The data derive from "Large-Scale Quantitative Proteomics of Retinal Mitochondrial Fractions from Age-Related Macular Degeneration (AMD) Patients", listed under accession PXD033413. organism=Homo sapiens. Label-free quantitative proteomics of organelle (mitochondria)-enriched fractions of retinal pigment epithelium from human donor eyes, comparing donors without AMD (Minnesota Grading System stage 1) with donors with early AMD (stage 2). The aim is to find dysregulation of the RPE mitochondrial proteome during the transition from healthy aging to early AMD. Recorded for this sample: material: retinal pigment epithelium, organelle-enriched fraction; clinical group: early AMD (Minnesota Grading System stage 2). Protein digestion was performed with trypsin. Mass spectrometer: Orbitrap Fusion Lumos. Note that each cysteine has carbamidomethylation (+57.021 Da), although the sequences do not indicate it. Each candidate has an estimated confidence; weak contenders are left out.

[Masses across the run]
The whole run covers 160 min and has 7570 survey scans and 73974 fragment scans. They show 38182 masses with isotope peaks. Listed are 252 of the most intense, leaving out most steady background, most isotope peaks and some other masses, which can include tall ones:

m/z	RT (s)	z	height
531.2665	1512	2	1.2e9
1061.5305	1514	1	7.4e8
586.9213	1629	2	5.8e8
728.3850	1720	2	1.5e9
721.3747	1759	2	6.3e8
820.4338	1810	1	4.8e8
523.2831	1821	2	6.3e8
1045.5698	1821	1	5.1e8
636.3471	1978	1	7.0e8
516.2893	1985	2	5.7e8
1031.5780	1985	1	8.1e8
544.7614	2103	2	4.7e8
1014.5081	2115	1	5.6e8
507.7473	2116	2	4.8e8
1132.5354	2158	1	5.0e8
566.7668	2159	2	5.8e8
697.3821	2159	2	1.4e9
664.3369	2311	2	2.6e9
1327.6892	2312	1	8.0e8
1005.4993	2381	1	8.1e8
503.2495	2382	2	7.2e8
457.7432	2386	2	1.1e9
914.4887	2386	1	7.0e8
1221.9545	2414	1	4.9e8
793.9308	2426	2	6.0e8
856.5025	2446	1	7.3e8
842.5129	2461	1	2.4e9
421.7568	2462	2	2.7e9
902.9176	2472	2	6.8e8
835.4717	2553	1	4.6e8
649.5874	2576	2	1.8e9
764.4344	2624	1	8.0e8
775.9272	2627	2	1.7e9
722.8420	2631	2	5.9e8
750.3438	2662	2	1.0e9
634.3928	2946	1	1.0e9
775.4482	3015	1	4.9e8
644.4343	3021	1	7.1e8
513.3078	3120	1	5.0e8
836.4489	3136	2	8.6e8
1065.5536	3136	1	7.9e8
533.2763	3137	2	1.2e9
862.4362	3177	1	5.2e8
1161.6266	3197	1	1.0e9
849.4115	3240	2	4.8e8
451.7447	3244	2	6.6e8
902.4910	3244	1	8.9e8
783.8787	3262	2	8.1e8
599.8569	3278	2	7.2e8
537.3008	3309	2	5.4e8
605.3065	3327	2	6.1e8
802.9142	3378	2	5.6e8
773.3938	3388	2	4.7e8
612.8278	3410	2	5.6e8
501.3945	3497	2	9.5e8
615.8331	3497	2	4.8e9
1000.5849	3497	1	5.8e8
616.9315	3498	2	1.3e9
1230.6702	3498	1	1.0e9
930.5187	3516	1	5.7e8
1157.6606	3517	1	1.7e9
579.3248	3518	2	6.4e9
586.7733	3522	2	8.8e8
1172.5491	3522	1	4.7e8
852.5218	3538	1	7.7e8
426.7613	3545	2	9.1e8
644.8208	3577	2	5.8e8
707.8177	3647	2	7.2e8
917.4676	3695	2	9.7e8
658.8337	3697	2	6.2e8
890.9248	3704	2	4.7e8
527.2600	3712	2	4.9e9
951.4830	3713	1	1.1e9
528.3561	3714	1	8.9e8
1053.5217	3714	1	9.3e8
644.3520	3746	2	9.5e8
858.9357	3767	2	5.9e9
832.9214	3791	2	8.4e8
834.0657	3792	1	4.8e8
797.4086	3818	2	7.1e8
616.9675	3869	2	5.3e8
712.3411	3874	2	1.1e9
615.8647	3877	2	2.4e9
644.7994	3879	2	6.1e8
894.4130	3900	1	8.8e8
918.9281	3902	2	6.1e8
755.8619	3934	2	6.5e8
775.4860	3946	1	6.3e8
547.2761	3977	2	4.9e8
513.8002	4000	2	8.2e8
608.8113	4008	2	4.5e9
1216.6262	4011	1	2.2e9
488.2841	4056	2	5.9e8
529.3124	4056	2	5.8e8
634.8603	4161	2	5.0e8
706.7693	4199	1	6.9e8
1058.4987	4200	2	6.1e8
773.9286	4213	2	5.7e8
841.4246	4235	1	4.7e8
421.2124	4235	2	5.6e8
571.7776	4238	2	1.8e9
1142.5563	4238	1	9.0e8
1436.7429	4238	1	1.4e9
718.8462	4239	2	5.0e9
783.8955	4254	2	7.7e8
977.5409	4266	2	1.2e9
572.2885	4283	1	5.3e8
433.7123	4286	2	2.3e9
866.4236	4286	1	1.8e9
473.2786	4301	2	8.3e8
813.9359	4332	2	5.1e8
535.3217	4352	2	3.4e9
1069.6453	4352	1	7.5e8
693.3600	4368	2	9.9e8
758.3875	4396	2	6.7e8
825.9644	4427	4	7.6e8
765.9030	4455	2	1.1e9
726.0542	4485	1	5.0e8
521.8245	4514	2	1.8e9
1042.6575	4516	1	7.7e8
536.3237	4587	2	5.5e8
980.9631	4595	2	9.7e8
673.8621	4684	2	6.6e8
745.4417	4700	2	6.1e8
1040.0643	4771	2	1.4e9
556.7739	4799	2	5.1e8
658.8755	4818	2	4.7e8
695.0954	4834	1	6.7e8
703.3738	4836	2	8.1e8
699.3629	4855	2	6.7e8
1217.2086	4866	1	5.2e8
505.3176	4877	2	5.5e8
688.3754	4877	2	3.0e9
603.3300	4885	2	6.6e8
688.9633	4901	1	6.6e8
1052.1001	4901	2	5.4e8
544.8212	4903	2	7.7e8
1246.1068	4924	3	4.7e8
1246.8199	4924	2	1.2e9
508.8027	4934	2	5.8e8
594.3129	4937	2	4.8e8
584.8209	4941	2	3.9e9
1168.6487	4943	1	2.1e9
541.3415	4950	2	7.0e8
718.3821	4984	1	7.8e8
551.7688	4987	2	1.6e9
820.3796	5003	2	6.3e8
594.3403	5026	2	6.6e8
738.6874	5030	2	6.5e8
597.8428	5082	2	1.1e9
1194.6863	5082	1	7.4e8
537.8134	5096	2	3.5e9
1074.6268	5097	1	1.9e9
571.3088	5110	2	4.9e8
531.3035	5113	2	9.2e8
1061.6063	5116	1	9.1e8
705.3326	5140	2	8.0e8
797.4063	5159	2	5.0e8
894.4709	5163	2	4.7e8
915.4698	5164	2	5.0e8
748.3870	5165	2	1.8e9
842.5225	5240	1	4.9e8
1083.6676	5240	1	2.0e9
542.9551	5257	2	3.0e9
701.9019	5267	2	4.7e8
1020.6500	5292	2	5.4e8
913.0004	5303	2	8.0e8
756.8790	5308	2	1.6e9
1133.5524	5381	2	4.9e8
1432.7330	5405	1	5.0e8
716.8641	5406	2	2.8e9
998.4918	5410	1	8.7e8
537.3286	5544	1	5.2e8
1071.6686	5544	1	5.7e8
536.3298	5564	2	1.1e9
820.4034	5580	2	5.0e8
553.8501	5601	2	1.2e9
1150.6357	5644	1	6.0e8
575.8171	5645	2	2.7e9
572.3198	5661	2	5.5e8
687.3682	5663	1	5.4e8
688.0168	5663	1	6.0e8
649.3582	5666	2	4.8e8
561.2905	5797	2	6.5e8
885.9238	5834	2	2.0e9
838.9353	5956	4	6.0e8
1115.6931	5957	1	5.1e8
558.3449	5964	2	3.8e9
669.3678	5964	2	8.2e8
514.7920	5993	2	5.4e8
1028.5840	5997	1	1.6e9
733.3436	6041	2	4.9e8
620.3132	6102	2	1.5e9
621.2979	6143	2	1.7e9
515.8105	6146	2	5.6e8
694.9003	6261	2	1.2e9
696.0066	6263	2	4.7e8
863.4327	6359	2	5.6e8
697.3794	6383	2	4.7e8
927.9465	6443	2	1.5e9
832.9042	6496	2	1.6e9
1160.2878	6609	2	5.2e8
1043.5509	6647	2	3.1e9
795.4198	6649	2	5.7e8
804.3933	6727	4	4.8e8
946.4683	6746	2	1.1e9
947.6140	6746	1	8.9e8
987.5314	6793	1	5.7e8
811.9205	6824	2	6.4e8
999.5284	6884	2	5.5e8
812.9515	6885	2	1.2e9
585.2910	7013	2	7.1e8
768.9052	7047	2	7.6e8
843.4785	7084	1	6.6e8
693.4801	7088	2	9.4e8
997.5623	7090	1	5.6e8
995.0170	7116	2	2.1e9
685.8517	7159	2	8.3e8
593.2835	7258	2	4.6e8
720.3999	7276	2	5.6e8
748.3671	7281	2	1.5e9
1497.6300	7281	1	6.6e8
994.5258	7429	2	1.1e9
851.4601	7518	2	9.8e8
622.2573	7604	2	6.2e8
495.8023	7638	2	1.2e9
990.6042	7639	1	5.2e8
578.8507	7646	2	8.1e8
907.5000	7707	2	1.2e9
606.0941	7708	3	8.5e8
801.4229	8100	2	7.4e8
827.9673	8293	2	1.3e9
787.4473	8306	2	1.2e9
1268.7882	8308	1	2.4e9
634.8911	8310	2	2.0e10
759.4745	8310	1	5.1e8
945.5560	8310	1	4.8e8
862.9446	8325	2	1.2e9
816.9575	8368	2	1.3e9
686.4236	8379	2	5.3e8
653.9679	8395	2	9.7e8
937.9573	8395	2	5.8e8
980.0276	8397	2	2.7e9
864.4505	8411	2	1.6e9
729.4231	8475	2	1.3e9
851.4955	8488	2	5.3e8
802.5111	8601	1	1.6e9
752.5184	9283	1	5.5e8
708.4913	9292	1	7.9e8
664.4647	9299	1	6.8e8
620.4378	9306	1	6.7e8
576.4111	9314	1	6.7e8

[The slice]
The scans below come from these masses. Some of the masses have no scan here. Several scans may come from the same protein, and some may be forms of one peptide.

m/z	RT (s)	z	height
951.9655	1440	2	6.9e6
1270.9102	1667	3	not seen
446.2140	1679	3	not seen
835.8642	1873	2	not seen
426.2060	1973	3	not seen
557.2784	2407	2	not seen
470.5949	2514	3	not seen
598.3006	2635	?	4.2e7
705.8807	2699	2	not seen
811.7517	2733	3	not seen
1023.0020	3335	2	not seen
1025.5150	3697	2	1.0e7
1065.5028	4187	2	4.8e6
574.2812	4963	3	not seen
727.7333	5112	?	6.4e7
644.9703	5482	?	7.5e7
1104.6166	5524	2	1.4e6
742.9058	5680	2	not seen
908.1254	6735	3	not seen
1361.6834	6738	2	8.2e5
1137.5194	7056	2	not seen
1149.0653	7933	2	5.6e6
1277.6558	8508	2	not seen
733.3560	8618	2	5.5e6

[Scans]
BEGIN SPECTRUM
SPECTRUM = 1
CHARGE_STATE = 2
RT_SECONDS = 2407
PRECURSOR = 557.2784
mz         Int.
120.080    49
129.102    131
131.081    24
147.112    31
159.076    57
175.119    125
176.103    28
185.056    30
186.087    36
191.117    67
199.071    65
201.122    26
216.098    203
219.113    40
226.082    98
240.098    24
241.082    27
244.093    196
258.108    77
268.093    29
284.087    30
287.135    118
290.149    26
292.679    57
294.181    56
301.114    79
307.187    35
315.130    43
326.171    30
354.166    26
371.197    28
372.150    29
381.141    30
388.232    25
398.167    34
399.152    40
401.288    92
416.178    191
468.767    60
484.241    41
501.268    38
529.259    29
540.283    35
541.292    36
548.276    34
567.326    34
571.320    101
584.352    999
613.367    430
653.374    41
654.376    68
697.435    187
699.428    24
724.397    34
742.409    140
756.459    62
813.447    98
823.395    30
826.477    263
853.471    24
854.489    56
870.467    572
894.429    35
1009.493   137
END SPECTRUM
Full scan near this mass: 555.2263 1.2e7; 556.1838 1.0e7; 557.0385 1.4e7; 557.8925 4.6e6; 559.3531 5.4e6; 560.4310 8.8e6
Fragment matches: 175.119 -> y1 +R; 401.288 -> y3 +LI; 613.367 -> y5 +PD; 307.187 -> y5++; 742.409 -> y6 +E; 813.447 -> y7 +A; 870.467 -> y8 +G; 244.093 -> b2 +NE; 301.114 -> b3 +G; 372.150 -> b4 +A; 724.397 -> y6-H2O; 226.082 -> b2-H2O; 284.087 -> b3-NH3; 216.098 -> a2; 548.276 -> p-H2O++; 240.098 -> internal EGA-H2O; 258.108 -> internal EGA; 326.171 -> internal PDL
Proposed peptide: NEGAEPDLIR (very strong, 99%)
Protein: Syntaxin-8 (STX8, Q9UNK0)
Likely interfering peptide: TGQEIPVNVR (2+, m/z 556.80): 159.076 -> b2; 287.135 -> b3; 388.232 -> y3; 416.178 -> b4; 529.259 -> b5; 584.352 -> y5; 697.435 -> y6; 826.477 -> y7

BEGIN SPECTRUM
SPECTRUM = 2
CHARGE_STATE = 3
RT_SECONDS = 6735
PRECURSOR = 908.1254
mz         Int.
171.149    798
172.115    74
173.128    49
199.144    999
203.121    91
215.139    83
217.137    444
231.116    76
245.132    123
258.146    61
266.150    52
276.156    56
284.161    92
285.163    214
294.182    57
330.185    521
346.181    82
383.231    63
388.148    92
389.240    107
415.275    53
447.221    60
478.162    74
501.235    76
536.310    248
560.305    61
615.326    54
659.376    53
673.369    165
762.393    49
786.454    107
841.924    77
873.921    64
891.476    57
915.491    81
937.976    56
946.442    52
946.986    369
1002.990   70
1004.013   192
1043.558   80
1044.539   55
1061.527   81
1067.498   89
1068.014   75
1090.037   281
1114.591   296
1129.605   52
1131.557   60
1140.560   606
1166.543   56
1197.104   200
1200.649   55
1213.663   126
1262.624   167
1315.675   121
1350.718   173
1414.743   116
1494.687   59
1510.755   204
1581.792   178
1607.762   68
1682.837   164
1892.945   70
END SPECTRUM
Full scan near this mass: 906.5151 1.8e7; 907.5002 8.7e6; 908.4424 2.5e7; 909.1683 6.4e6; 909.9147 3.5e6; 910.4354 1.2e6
Fragment matches: 276.156 -> y2 +EK; 389.240 -> y3 +I; 536.310 -> y4 +F; 673.369 -> y5 +H; 786.454 -> y6 +L; 915.491 -> y7 +E; 1043.558 -> y8 +Q; 1114.591 -> y9 +A; 1213.663 -> y10 +V; 1350.718 -> y11 +H; 1510.755 -> y12 +C; 1581.792 -> y13 +A; 1682.837 -> y14 +T; 841.924 -> y14++; 946.986 -> y16++ +PL; 1004.013 -> y17++ +N; 1061.527 -> y18++ +D; 1090.037 -> y19++ +G; 1140.560 -> y20++ +T; 1197.104 -> y21++ +I; 1262.624 -> y22++ +M; 199.144 -> b2 +VV; 330.185 -> b3 +M; 258.146 -> y2-H2O; 1131.557 -> y20-H2O++; 171.149 -> a2; 203.121 -> internal VM-CO; 215.139 -> internal IT; 217.137 -> internal MI-CO; 231.116 -> internal VM; 245.132 -> internal MI; 346.181 -> internal MIT; 383.231 -> internal PLTA; 388.148 -> internal TGDN
Proposed peptide: VVMITGDNPLTACHVAQELHFIEK (very strong, 99%)
Protein: Endoplasmic reticulum transmembrane helix translocase (ATP13A1, Q9HD20)

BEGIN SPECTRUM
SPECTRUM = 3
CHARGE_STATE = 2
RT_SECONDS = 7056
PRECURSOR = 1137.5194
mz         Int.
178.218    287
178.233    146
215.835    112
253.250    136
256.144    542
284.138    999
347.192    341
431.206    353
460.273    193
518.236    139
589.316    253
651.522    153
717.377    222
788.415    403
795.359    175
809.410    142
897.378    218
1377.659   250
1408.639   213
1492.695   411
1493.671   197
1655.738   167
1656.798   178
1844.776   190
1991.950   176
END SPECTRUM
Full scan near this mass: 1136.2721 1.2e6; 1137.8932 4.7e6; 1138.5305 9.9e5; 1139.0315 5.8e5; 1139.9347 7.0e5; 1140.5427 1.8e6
Fragment matches: 347.192 -> y3 +AEK; 460.273 -> y4 +I; 589.316 -> y5 +E; 717.377 -> y6 +Q; 788.415 -> y7 +A; 1377.659 -> y12; 1492.695 -> y13 +D; 1655.738 -> y14 +Y; 284.138 -> b2 +PW; 431.206 -> b3 +F; 518.236 -> b4 +S; 897.378 -> b7 +TYD; 256.144 -> a2
Proposed peptide: PWFSTYDSTCQIAQEIAEK (very strong, 99%)
Protein: Syntaxin-8 (STX8, Q9UNK0)

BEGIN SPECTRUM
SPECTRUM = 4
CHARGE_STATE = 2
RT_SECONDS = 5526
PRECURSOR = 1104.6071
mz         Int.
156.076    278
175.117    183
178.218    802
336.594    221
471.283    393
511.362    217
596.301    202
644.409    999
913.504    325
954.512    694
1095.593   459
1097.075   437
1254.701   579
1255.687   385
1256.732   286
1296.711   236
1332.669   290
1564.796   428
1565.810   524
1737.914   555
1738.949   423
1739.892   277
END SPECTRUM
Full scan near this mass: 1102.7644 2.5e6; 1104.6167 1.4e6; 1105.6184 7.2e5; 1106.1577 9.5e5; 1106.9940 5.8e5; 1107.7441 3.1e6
Fragment matches: 175.117 -> y1 +R; 644.409 -> y6; 913.504 -> y9 +PGD; 1254.701 -> y12 +EIV; 1737.914 -> y17; 471.283 -> b3 +KWR; 954.512 -> b8; 1564.796 -> b14; 1095.593 -> p-H2O++; 1565.810 -> b14 iso1
Proposed peptide: KWRPIASDEIVPGDIVSIGR (strong, 90%)
Protein: Endoplasmic reticulum transmembrane helix translocase (ATP13A1, Q9HD20)

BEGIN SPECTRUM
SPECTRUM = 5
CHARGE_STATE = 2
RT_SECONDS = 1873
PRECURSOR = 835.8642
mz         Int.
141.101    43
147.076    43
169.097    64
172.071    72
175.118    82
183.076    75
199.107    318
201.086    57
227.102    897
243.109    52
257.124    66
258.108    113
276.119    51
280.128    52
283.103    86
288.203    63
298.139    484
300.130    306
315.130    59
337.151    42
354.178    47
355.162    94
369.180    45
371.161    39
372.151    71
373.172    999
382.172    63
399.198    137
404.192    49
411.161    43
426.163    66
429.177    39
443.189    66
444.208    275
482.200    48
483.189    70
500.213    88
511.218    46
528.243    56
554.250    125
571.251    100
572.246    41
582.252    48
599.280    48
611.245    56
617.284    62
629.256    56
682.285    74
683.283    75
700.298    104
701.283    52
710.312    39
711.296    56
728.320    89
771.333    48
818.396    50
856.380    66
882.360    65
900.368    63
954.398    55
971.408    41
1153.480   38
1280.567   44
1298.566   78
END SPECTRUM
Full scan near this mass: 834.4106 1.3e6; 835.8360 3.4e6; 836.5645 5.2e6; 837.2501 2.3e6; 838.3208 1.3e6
Fragment matches: 147.076 -> y2 +AG; 276.119 -> y3 +E; 373.172 -> y4 +P; 444.208 -> y5 +A; 172.071 -> b2 +GN; 300.130 -> b3 +Q; 399.198 -> b4 +V; 528.243 -> b5 +E; 599.280 -> b6 +A; 728.320 -> b7 +E; 856.380 -> b9 +GA; 971.408 -> b10 +D; 1298.566 -> b14; 258.108 -> y3-H2O; 355.162 -> y4-H2O; 283.103 -> b3-NH3; 382.172 -> b4-NH3; 511.218 -> b5-NH3; 582.252 -> b6-NH3; 710.312 -> b7-H2O; 711.296 -> b7-NH3; 141.101 -> internal AP-CO; 169.097 -> internal AP; 183.076 -> internal EA-H2O; 199.107 -> internal PE-CO; 201.086 -> internal EA; 227.102 -> internal PE; 243.109 -> internal NQ; 257.124 -> internal AGQ; 280.128 -> internal APE-H2O; 298.139 -> internal APE; 315.130 -> internal GADA; 354.178 -> internal GQAP; 372.151 -> internal DAGQ
Proposed peptide: GNQVEAEGADAGQAPEAG (very strong, 99%)
Protein: Peripherin-2 (PRPH2, P23942)

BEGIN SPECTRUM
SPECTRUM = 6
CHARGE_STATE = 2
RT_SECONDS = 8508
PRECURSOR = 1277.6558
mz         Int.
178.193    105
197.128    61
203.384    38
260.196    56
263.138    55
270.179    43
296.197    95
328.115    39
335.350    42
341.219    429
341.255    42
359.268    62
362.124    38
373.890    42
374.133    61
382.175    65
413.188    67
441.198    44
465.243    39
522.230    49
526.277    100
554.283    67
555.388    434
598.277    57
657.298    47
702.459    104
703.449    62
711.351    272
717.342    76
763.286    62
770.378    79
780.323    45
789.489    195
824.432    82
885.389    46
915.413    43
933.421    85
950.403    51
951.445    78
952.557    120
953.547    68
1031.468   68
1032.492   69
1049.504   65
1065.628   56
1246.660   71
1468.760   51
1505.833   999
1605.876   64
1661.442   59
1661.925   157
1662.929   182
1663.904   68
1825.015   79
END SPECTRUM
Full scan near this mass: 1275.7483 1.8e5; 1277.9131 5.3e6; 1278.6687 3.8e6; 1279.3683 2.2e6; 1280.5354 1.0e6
Fragment matches: 260.196 -> y2 +IK; 359.268 -> y3 +V; 555.388 -> y5 +PV; 702.459 -> y6 +F; 789.489 -> y7 +S; 952.557 -> y8 +Y; 1065.628 -> y9 +L; 1505.833 -> y13; 1661.925 -> y15 +GV; 270.179 -> b3 +GVI; 1049.504 -> b11; 341.255 -> y3-H2O; 1031.468 -> b11-H2O; 197.128 -> internal VP; 296.197 -> internal PVV; 328.115 -> internal PDD; 374.133 -> internal SDGN; 441.198 -> internal PDDL; 554.283 -> internal PDDLL; 1662.929 -> y15 iso1
Proposed peptide: GVISDGNSYGVPDDLLYSFPVVIK (strong, 90%)
Protein: Malate dehydrogenase, cytoplasmic (MDH1, P40925)

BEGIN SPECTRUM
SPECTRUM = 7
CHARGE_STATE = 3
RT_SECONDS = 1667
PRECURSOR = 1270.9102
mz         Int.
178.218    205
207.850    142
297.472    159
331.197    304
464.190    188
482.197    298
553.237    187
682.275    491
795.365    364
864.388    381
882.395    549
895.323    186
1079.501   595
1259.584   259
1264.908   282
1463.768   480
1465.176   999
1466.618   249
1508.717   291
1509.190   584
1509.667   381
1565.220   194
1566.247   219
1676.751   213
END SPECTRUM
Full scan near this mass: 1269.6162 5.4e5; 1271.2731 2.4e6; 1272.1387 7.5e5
Fragment matches: nothing assigned
Proposed peptide: none found

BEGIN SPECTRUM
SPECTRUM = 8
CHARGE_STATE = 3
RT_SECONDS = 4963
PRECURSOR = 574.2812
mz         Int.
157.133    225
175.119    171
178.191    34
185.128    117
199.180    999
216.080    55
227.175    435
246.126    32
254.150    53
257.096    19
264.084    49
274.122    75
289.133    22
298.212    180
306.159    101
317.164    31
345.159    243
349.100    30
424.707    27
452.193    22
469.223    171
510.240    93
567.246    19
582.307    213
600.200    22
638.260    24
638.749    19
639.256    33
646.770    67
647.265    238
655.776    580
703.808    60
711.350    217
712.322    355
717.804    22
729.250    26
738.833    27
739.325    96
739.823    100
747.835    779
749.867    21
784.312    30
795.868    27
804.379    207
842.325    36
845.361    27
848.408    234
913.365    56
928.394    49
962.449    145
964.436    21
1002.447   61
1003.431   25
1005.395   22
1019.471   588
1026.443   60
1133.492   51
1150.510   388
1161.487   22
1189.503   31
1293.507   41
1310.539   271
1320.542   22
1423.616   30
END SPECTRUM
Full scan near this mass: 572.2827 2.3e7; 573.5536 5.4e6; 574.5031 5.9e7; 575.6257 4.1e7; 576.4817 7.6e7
Fragment matches: 175.119 -> y1 +R; 306.159 -> y2 +M; 469.223 -> y3 +Y; 582.307 -> y4 +L; 711.350 -> y5 +E; 848.408 -> y6 +H; 424.707 -> y6++; 962.449 -> y7 +N; 1019.471 -> y8 +G; 510.240 -> y8++; 1150.510 -> y9 +M; 1310.539 -> y10 +C; 655.776 -> y10++; 1423.616 -> y11 +L; 712.322 -> y11++; 747.835 -> y12++ +A; 804.379 -> y13++ +L; 227.175 -> b2 +IL; 298.212 -> b3 +A; 289.133 -> y2-NH3; 452.193 -> y3-NH3; 1002.447 -> y8-NH3; 1133.492 -> y9-NH3; 567.246 -> y9-NH3++; 1293.507 -> y10-NH3; 646.770 -> y10-H2O++; 647.265 -> y10-NH3++; 703.808 -> y11-NH3++; 738.833 -> y12-H2O++; 739.325 -> y12-NH3++; 795.868 -> y13-NH3++; 199.180 -> a2; 157.133 -> internal LA-CO; 185.128 -> internal LA; 246.126 -> internal LC-CO; 274.122 -> internal LC; 345.159 -> internal ALC; 349.100 -> internal CMG; 739.823 -> y12-NH3++ iso1
Proposed peptide: ILALCMGNHELYMR (very strong, 99%)
Protein: Moesin (MSN, P26038) (or a close relative)

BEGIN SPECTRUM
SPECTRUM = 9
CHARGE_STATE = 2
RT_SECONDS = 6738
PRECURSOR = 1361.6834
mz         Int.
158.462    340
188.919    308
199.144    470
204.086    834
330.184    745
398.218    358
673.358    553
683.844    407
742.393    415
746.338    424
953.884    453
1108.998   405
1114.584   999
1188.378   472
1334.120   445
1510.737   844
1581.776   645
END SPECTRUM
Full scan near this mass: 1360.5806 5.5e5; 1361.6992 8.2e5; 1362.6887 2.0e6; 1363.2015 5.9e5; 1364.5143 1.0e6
Same neutral mass as scan 2, in a different charge state and at about the same time. The peaks in common include scan 2's b2, b3, y5, y9, y12 and y13.
Fragment matches: 673.358 -> y5; 1114.584 -> y9; 1510.737 -> y12 +CHV; 1581.776 -> y13 +A; 199.144 -> b2 +VV; 330.184 -> b3 +M; 398.218 -> internal LHF
Proposed peptide: VVMITGDNPLTACHVAQELHFIEK (strong, 90%)
Protein: Endoplasmic reticulum transmembrane helix translocase (ATP13A1, Q9HD20)

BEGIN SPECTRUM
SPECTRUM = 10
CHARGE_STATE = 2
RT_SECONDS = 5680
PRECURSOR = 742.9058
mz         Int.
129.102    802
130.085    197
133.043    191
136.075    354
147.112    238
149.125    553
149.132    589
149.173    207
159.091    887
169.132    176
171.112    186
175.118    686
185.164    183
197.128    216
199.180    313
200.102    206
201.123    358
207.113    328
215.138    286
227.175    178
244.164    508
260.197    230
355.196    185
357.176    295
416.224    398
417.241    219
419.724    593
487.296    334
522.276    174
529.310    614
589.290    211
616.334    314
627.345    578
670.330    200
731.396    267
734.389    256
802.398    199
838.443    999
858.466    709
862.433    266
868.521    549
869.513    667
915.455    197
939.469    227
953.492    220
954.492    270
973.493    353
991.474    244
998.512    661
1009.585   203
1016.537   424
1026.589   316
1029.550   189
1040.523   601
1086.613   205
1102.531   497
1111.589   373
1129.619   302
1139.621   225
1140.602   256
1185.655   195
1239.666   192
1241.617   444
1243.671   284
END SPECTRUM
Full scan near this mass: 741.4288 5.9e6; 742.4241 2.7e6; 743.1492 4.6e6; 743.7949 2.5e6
Fragment matches: 175.118 -> y1 +R; 487.296 -> y4 +LQA; 616.334 -> y5 +E; 858.466 -> y7 +LE; 973.493 -> y8 +D; 1102.531 -> y9 +E; 227.175 -> b2 +IL; 627.345 -> b5 +RED; 998.512 -> b8 +LEE; 1111.589 -> b9 +L; 1239.666 -> b10 +Q; 1241.617 -> y10-NH3; 199.180 -> a2; 734.389 -> p-NH3++
Proposed peptide: ILREDLEELQAR (very strong, 99%)
Protein: NADH-cytochrome b5 reductase 1 (CYB5R1, Q9UHQ9)

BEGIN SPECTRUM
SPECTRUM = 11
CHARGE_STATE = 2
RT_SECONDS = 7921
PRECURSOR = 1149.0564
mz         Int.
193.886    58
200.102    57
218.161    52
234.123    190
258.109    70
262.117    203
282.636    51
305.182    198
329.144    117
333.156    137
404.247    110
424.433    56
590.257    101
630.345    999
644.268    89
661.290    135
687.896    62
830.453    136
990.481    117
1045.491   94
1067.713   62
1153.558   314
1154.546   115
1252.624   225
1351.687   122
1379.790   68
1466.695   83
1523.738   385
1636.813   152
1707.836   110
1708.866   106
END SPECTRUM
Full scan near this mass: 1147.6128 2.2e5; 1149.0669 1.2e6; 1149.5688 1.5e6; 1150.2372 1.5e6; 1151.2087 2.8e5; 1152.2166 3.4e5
Fragment matches: 305.182 -> y3 +GTK; 404.247 -> y4 +V; 630.345 -> y6 +PE; 830.453 -> y8 +SL; 990.481 -> y9 +C; 1153.558 -> y10 +Y; 1252.624 -> y11 +V; 1351.687 -> y12 +V; 1466.695 -> y13 +D; 1523.738 -> y14 +G; 1636.813 -> y15 +L; 1707.836 -> y16 +A; 262.117 -> b2 +NF; 333.156 -> b3 +A; 590.257 -> b5 +QE; 661.290 -> b6 +A; 1045.491 -> b10; 644.268 -> b6-NH3; 234.123 -> a2; 200.102 -> internal AQ; 258.109 -> internal QE; 329.144 -> internal AQE
Proposed peptide: NFAQEALGDVVYCSLPEVGTK (very strong, 99%)
Protein: Glycine cleavage system H protein, mitochondrial (GCSH, P23434)

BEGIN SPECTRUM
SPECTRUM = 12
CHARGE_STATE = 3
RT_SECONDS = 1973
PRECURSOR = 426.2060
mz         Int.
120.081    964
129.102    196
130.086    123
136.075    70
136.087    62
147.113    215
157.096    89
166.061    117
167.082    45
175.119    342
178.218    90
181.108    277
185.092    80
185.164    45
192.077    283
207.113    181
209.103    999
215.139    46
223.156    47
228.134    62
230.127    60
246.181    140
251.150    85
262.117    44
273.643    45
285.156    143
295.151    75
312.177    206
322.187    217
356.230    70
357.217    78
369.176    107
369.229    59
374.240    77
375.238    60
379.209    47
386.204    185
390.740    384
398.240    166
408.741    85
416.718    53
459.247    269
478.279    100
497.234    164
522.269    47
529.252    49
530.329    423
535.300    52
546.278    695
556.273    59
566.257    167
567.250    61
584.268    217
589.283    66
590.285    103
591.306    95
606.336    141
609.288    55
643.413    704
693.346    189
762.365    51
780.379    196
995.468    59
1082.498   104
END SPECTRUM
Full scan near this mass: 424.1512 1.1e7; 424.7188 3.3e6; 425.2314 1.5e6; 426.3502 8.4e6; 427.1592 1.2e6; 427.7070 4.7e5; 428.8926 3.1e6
Fragment matches: 175.119 -> y1 +R; 312.177 -> y2 +H; 459.247 -> y3 +F; 230.127 -> y3++; 546.278 -> y4 +S; 273.643 -> y4++; 693.346 -> y5 +F; 780.379 -> y6 +S; 995.468 -> y8 +SQ; 1082.498 -> y9 +S; 590.285 -> y10++ +P; 369.176 -> b4; 497.234 -> b5 +Q; 584.268 -> b6 +S; 295.151 -> y2-NH3; 529.252 -> y4-NH3; 762.365 -> y6-H2O; 566.257 -> b6-H2O; 556.273 -> a6; 120.081 -> imm(F)
Proposed peptide: PPSSQSFSFHR (very strong, 99%)
Protein: Beta-1-syntrophin (SNTB1, Q13884)

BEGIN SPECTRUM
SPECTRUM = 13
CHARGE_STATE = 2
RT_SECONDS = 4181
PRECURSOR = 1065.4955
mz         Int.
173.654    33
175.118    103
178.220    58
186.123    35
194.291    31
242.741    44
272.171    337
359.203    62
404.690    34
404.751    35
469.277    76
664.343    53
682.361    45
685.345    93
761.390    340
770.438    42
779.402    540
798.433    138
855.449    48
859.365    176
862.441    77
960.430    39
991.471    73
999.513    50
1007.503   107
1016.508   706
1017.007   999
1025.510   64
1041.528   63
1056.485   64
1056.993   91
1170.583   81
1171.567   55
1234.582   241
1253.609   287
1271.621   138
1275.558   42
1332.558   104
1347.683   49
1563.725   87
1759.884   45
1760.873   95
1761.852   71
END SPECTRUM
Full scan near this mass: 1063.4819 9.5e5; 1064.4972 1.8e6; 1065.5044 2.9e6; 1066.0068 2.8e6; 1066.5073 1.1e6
Fragment matches: 175.118 -> y1 +R; 272.171 -> y2 +P; 859.365 -> y7; 960.430 -> y8 +T; 1275.558 -> y10 +WE; 1332.558 -> y11 +G; 186.123 -> b2 +KG; 469.277 -> b5 +SPV; 685.345 -> b7 +SE; 798.433 -> b8 +I; 855.449 -> b9 +G; 1041.528 -> b10 +W; 1170.583 -> b11 +E; 1271.621 -> b12 +T; 664.343 -> y6-H3PO4; 761.390 -> y7-H3PO4; 862.441 -> y8-H3PO4; 991.471 -> y9-H3PO4; 1234.582 -> y11-H3PO4; 1347.683 -> y12-H3PO4; 1563.725 -> y14-H3PO4; 1759.884 -> y16-H3PO4; 1253.609 -> b12-H2O; 1760.873 -> b17-H3PO4; 770.438 -> a8; 1016.508 -> p-H3PO4++; 1056.485 -> p-H2O++; 1056.993 -> p-NH3++; 1017.007 -> p-H3PO4++ iso1
Proposed peptide: KGSPVSEIGWETPPPES[Phospho]PR (weak, 60%) or KGSPVSEIGWET[Phospho]PPPESPR (very weak, 20%)
Protein: Beta-1-syntrophin (SNTB1, Q13884), if the peptide is right

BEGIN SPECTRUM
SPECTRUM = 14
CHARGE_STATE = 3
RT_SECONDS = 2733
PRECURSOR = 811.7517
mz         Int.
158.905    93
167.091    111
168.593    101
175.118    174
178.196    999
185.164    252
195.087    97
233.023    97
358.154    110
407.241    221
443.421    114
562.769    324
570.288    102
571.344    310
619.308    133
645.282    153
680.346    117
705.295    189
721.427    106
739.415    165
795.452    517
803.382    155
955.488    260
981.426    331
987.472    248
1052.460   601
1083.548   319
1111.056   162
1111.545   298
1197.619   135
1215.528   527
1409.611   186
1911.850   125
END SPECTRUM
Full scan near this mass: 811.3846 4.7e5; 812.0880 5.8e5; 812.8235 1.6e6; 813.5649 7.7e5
Fragment matches: 175.118 -> y1 +R; 739.415 -> y6; 955.488 -> y8 +TD; 1083.548 -> y9 +Q; 1111.056 -> y19++; 987.472 -> b9; 562.769 -> b10++ +H; 619.308 -> b11++ +L; 185.164 -> a2
Proposed peptide: VLATEDRSDHLIQTDTVNLHR (strong, 90%)
Protein: Ras-related protein Rab-9A (RAB9A, P51151)

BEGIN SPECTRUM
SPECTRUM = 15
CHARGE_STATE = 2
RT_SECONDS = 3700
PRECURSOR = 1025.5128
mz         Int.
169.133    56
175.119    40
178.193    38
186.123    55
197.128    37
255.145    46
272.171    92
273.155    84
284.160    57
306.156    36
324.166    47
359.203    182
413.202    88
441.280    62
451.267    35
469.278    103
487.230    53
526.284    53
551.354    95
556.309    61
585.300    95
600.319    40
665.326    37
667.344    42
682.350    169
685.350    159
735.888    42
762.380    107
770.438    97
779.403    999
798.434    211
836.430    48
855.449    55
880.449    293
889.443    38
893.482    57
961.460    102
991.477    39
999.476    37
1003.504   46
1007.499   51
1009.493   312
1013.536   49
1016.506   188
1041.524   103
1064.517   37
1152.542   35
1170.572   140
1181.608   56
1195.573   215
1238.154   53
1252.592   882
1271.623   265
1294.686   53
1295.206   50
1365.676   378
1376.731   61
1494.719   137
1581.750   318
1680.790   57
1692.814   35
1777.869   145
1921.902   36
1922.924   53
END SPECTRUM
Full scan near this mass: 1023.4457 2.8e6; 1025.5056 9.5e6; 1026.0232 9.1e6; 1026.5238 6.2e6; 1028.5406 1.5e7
Fragment matches: 175.119 -> y1 +R; 272.171 -> y2 +P; 359.203 -> y3 +S; 585.300 -> y5 +PE; 682.350 -> y6 +P; 779.403 -> y7 +P; 880.449 -> y8 +T; 1009.493 -> y9 +E; 1195.573 -> y10 +W; 1252.592 -> y11 +G; 1365.676 -> y12 +I; 1494.719 -> y13 +E; 1581.750 -> y14 +S; 1777.869 -> y16 +PV; 889.443 -> y16++; 961.460 -> y18++ +GS; 186.123 -> b2 +KG; 273.155 -> b3 +S; 469.278 -> b5 +PV; 556.309 -> b6 +S; 685.350 -> b7 +E; 798.434 -> b8 +I; 855.449 -> b9 +G; 1041.524 -> b10 +W; 1170.572 -> b11 +E; 1271.623 -> b12 +T; 665.326 -> y6-NH3; 762.380 -> y7-NH3; 991.477 -> y9-H2O; 255.145 -> b3-H2O; 451.267 -> b5-H2O; 667.344 -> b7-H2O; 441.280 -> a5; 770.438 -> a8; 1013.536 -> a10; 1016.506 -> p-H2O++; 169.133 -> internal PV-CO; 197.128 -> internal PV; 284.160 -> internal SPV; 413.202 -> internal PVSE; 526.284 -> internal PVSEI
Proposed peptide: KGSPVSEIGWETPPPESPR (very strong, 99%)
Protein: Beta-1-syntrophin (SNTB1, Q13884)

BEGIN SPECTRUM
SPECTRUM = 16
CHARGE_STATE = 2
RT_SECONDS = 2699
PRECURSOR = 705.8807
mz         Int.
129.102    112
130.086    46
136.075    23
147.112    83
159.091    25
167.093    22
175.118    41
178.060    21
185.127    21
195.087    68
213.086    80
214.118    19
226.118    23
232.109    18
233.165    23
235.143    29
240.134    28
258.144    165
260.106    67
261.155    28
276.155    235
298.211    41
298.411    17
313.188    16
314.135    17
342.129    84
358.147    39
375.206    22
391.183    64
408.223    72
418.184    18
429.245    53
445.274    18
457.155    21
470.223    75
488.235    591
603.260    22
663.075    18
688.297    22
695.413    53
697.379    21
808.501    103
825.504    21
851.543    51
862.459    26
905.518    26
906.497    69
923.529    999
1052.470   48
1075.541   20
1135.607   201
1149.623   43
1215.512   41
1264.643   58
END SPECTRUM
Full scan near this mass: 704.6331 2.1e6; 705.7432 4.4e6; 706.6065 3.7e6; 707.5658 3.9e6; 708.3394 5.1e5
Fragment matches: 147.112 -> y1 +K; 276.155 -> y2 +E; 391.183 -> y3 +N[Deamidated]; 488.235 -> y4 +P; 603.260 -> y5 +D; 695.413 -> b6; 808.501 -> b7 +L; 923.529 -> b8 +D; 1135.607 -> b10 +PN[Deamidated]; 1264.643 -> b11 +E; 129.102 -> y1-H2O; 130.086 -> y1-NH3; 258.144 -> y2-H2O; 470.223 -> y4-H2O; 905.518 -> b8-H2O; 906.497 -> b8-NH3; 213.086 -> internal DP; 226.118 -> internal PQ; 342.129 -> internal PN[Deamidated]E; 457.155 -> internal DPN[Deamidated]E
Proposed peptide: RPQVTLLDPN[Deamidated]EK (very strong, 99%)
Protein: NADH-cytochrome b5 reductase 1 (CYB5R1, Q9UHQ9)

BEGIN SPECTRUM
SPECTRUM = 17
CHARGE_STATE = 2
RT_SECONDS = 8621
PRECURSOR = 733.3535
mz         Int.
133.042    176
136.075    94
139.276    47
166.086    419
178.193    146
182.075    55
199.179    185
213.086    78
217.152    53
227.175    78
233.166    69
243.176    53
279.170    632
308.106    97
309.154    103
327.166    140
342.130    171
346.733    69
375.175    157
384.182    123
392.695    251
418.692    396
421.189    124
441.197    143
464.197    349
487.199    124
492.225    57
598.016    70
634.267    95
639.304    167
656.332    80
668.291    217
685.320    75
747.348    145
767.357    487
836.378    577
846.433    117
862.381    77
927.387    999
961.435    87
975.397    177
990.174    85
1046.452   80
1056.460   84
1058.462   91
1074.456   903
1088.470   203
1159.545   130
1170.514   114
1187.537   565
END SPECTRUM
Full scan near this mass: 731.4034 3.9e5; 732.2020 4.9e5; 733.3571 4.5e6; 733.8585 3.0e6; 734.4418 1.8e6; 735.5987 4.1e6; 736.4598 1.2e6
Fragment matches: 166.086 -> y1 +F; 279.170 -> y2 +L; 441.197 -> b4; 639.304 -> b6 +PT; 767.357 -> b7 +Q; 927.387 -> b8 +C; 1074.456 -> b9 +F; 1187.537 -> b10 +L; 1170.514 -> b10-NH3; 1159.545 -> a10; 199.179 -> internal LL-CO; 213.086 -> internal DP; 227.175 -> internal LL; 308.106 -> internal CF; 309.154 -> internal PTQ-H2O; 327.166 -> internal PTQ; 342.130 -> internal PED; 421.189 -> internal CFL; 487.199 -> internal PTQC; 634.267 -> internal PTQCF; 668.291 -> internal PEDPTQ; 747.348 -> internal PTQCFL; 133.042 -> imm(C(cam))
Proposed peptide: VPEDPTQCFLLF (very strong, 98%)
Protein: NADH-cytochrome b5 reductase 1 (CYB5R1, Q9UHQ9)

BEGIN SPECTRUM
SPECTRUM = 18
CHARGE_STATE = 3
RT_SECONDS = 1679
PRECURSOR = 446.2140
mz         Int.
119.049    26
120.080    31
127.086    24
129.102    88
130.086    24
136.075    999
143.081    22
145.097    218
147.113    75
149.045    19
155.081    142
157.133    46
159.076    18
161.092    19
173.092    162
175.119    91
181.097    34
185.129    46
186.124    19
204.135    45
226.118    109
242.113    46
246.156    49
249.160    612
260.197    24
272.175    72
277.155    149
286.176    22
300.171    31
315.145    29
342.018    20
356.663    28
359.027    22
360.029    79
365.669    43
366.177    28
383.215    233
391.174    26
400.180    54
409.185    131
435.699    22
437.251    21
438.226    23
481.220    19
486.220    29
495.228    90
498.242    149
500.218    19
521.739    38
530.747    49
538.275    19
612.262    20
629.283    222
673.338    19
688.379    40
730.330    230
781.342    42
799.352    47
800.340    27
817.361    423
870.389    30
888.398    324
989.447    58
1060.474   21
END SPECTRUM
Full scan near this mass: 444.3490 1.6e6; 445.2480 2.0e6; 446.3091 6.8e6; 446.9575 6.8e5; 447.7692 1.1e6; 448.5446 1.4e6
Fragment matches: 175.119 -> y1 +R; 246.156 -> y2 +A; 383.215 -> y3 +H; 498.242 -> y4 +D; 629.283 -> y5 +M; 315.145 -> y5++; 730.330 -> y6 +T; 365.669 -> y6++; 817.361 -> y7 +S; 409.185 -> y7++; 888.398 -> y8 +A; 989.447 -> y9 +T; 495.228 -> y9++; 1060.474 -> y10 +A; 530.747 -> y10++; 277.155 -> b2 +YL; 481.220 -> y4-NH3; 612.262 -> y5-NH3; 356.663 -> y6-H2O++; 799.352 -> y7-H2O; 800.340 -> y7-NH3; 400.180 -> y7-H2O++; 870.389 -> y8-H2O; 435.699 -> y8-H2O++; 486.220 -> y9-H2O++; 521.739 -> y10-H2O++; 249.160 -> a2; 145.097 -> internal AT-CO; 155.081 -> internal AT-H2O; 157.133 -> internal LA-CO; 159.076 -> internal AS; 173.092 -> internal AT; 185.129 -> internal LA; 286.176 -> internal LAT; 136.075 -> imm(Y)
Proposed peptide: YLATASTMDHAR (very strong, 99%)
Protein: Myelin basic protein (MBP, P02686)

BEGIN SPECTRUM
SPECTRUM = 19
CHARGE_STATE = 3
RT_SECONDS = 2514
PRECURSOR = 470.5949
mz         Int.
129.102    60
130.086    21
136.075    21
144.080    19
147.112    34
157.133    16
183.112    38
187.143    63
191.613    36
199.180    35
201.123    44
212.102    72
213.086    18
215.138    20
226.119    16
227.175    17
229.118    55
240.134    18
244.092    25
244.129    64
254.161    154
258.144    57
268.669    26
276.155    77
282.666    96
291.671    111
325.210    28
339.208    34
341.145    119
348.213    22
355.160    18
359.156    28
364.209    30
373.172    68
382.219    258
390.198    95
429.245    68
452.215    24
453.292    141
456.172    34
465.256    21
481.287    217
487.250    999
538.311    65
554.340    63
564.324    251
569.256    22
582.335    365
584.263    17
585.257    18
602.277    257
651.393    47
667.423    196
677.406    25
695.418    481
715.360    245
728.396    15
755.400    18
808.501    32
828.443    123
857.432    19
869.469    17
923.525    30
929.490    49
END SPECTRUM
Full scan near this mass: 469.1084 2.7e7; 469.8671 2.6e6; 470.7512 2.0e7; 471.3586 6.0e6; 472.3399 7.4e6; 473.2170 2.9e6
Against scan 16, this peptide measures about 0.98 Da lighter. The peaks in common include that scan's b6, b7, b8, y1 and y2. Shifted by that mass: scan 16's y3 to 390.198, y4 to 487.250, y5 to 602.277.
Fragment matches: 147.112 -> y1 +K; 276.155 -> y2 +E; 390.198 -> y3 +N; 487.250 -> y4 +P; 244.129 -> y4++; 602.277 -> y5 +D; 715.360 -> y6 +L; 828.443 -> y7 +L; 929.490 -> y8 +T; 254.161 -> b2 +RP; 382.219 -> b3 +Q; 191.613 -> b3++; 481.287 -> b4 +V; 582.335 -> b5 +T; 291.671 -> b5++; 695.418 -> b6 +L; 348.213 -> b6++; 808.501 -> b7 +L; 923.525 -> b8 +D; 129.102 -> y1-H2O; 130.086 -> y1-NH3; 258.144 -> y2-H2O; 373.172 -> y3-NH3; 584.263 -> y5-H2O; 364.209 -> b3-H2O; 564.324 -> b5-H2O; 282.666 -> b5-H2O++; 677.406 -> b6-H2O; 339.208 -> b6-H2O++; 453.292 -> a4; 554.340 -> a5; 667.423 -> a6; 183.112 -> internal VT-H2O; 187.143 -> internal TL-CO; 199.180 -> internal LL-CO; 201.123 -> internal VT; 212.102 -> internal PN; 213.086 -> internal DP; 215.138 -> internal TL; 226.119 -> internal PQ; 227.175 -> internal LL; 229.118 -> internal LD; 244.092 -> internal NE; 341.145 -> internal PNE; 456.172 -> internal DPNE
Proposed peptide: RPQVTLLDPNEK (very strong, 99%)
Protein: NADH-cytochrome b5 reductase 1 (CYB5R1, Q9UHQ9)

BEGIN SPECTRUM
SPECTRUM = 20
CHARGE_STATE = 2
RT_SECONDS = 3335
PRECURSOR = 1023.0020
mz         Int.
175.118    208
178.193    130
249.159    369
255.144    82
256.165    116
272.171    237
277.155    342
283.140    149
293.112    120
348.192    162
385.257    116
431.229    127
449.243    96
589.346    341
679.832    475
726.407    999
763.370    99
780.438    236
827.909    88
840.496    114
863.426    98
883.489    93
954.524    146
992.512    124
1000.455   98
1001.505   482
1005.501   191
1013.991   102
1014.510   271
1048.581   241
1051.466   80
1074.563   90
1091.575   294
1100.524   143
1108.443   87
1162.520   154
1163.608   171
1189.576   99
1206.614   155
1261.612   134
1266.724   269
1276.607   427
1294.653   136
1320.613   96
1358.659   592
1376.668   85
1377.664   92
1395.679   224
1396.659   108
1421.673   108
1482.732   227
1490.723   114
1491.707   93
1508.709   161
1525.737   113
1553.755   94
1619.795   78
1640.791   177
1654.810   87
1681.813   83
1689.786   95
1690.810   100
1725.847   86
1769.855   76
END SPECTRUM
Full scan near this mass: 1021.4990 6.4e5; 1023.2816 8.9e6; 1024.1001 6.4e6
Against scan 18, the neutral mass is about 708.37 Da heavier. Shared peaks include that scan's b2 and y1. Shifted by that mass, divided by the ion's charge: that scan's y2 to 954.524 (y8 here), y3 to 1091.575 (y9 here), y4 to 1206.614 (y10 here), y7 to 1525.737 (y13 here), y7++ to 763.370 (y13++ here).
Fragment matches: 175.118 -> y1 +R; 272.171 -> y2 +P; 385.257 -> y3 +L; 589.346 -> y5 +GF; 726.407 -> y6 +H; 883.489 -> y7 +R[Deamidated]; 954.524 -> y8 +A; 1091.575 -> y9 +H; 1206.614 -> y10 +D; 1525.737 -> y13 +STM; 763.370 -> y13++; 277.155 -> b2 +YL; 348.192 -> b3 +A; 449.243 -> b4 +T; 1162.520 -> b11; 255.144 -> y2-NH3; 1074.563 -> y9-NH3; 1189.576 -> y10-NH3; 1320.613 -> y11-NH3; 1421.673 -> y12-NH3; 1508.709 -> y13-NH3; 431.229 -> b4-H2O; 249.159 -> a2; 1013.991 -> p-H2O++
Proposed peptide: YLATASTMDHAR[Deamidated]HGFLPR (strong, 90%)
Protein: Myelin basic protein (MBP, P02686)

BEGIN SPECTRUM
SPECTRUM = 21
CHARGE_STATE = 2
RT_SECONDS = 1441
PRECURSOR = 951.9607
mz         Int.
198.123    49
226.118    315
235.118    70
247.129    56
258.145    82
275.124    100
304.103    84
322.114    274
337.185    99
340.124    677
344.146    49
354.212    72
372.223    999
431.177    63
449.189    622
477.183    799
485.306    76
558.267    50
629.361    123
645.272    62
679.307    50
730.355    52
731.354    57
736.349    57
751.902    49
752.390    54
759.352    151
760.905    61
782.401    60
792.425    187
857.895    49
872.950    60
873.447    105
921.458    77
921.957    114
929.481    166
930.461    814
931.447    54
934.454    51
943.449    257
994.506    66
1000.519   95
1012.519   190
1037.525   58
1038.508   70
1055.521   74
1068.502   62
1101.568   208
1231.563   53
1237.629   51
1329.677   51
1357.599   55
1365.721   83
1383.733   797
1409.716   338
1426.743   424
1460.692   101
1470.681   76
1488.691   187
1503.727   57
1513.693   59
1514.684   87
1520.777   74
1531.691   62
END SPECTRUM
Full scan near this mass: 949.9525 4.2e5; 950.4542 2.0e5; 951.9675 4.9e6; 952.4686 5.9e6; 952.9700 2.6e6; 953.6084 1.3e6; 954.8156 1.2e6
Fragment matches: 372.223 -> y3 +PQK; 485.306 -> y4 +L; 629.361 -> y6 +GS; 792.425 -> y7 +Y; 929.481 -> y8 +H; 1000.519 -> y9 +A; 1101.568 -> y10 +T; 1329.677 -> y12 +AR[Deamidated]; 1426.743 -> y13 +P; 782.401 -> y14++ +H; 340.124 -> b3 +DSH; 477.183 -> b4 +H; 645.272 -> b6 +PA; 1531.691 -> b14; 258.145 -> y2-NH3; 354.212 -> y3-H2O; 1409.716 -> y13-NH3; 322.114 -> b3-H2O; 1513.693 -> b14-H2O; 1514.684 -> b14-NH3; 449.189 -> a4; 943.449 -> p-NH3++; 198.123 -> internal PQ-CO; 226.118 -> internal PQ; 235.118 -> internal HP; 247.129 -> internal HH-CO; 275.124 -> internal HH
Proposed peptide: DSHHPAR[Deamidated]TAHYGSLPQK (strong, 90%)
Protein: Myelin basic protein (MBP, P02686)

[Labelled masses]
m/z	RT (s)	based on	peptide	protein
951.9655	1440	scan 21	DSHHPAR[Deamidated]TAHYGSLPQK	MBP
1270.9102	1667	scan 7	unlabelled	-
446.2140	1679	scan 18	YLATASTMDHAR	MBP
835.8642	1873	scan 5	GNQVEAEGADAGQAPEAG	PRPH2
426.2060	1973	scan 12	PPSSQSFSFHR	SNTB1
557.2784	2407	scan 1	NEGAEPDLIR	STX8
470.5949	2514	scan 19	RPQVTLLDPNEK	CYB5R1
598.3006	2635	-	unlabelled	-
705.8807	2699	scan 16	RPQVTLLDPN[Deamidated]EK	CYB5R1
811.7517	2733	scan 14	VLATEDRSDHLIQTDTVNLHR	RAB9A
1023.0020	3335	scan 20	YLATASTMDHAR[Deamidated]HGFLPR	MBP
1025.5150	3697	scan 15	KGSPVSEIGWETPPPESPR	SNTB1
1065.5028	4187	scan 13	KGSPVSEIGWETPPPES[Phospho]PR (uncertain)	SNTB1, if the peptide is right
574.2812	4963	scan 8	ILALCMGNHELYMR	MSN (or a close relative)
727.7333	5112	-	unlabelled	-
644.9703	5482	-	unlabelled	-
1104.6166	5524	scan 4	KWRPIASDEIVPGDIVSIGR	ATP13A1
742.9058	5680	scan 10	ILREDLEELQAR	CYB5R1
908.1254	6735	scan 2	VVMITGDNPLTACHVAQELHFIEK	ATP13A1
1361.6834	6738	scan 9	VVMITGDNPLTACHVAQELHFIEK	ATP13A1
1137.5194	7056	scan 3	PWFSTYDSTCQIAQEIAEK	STX8
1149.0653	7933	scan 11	NFAQEALGDVVYCSLPEVGTK	GCSH
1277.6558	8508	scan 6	GVISDGNSYGVPDDLLYSFPVVIK	MDH1
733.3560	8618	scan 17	VPEDPTQCFLLF	CYB5R1

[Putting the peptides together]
- Scans 1 and 3: 2 peptides of Syntaxin-8 (STX8, Q9UNK0). These scans cover residues 5-23 and 99-108 of its 236 residues.
- Scans 2, 4 and 9: 2 peptides of Endoplasmic reticulum transmembrane helix translocase (ATP13A1, Q9HD20). These scans cover residues 308-327 and 743-766 of its 1204 residues.
- Scans 10, 16, 17 and 19: 3 peptides of NADH-cytochrome b5 reductase 1 (CYB5R1, Q9UHQ9). These scans cover residues 35-46, 201-212 and 221-232 of its 305 residues.
- Scans 12 and 15: 2 peptides of Beta-1-syntrophin (SNTB1, Q13884). These scans cover residues 203-221 and 229-239 of its 538 residues. Scan 13 may belong here too.
- Scans 18, 20 and 21: 3 peptides of Myelin basic protein (MBP, P02686). These scans cover residues 148-165 and 193-209 of its 304 residues.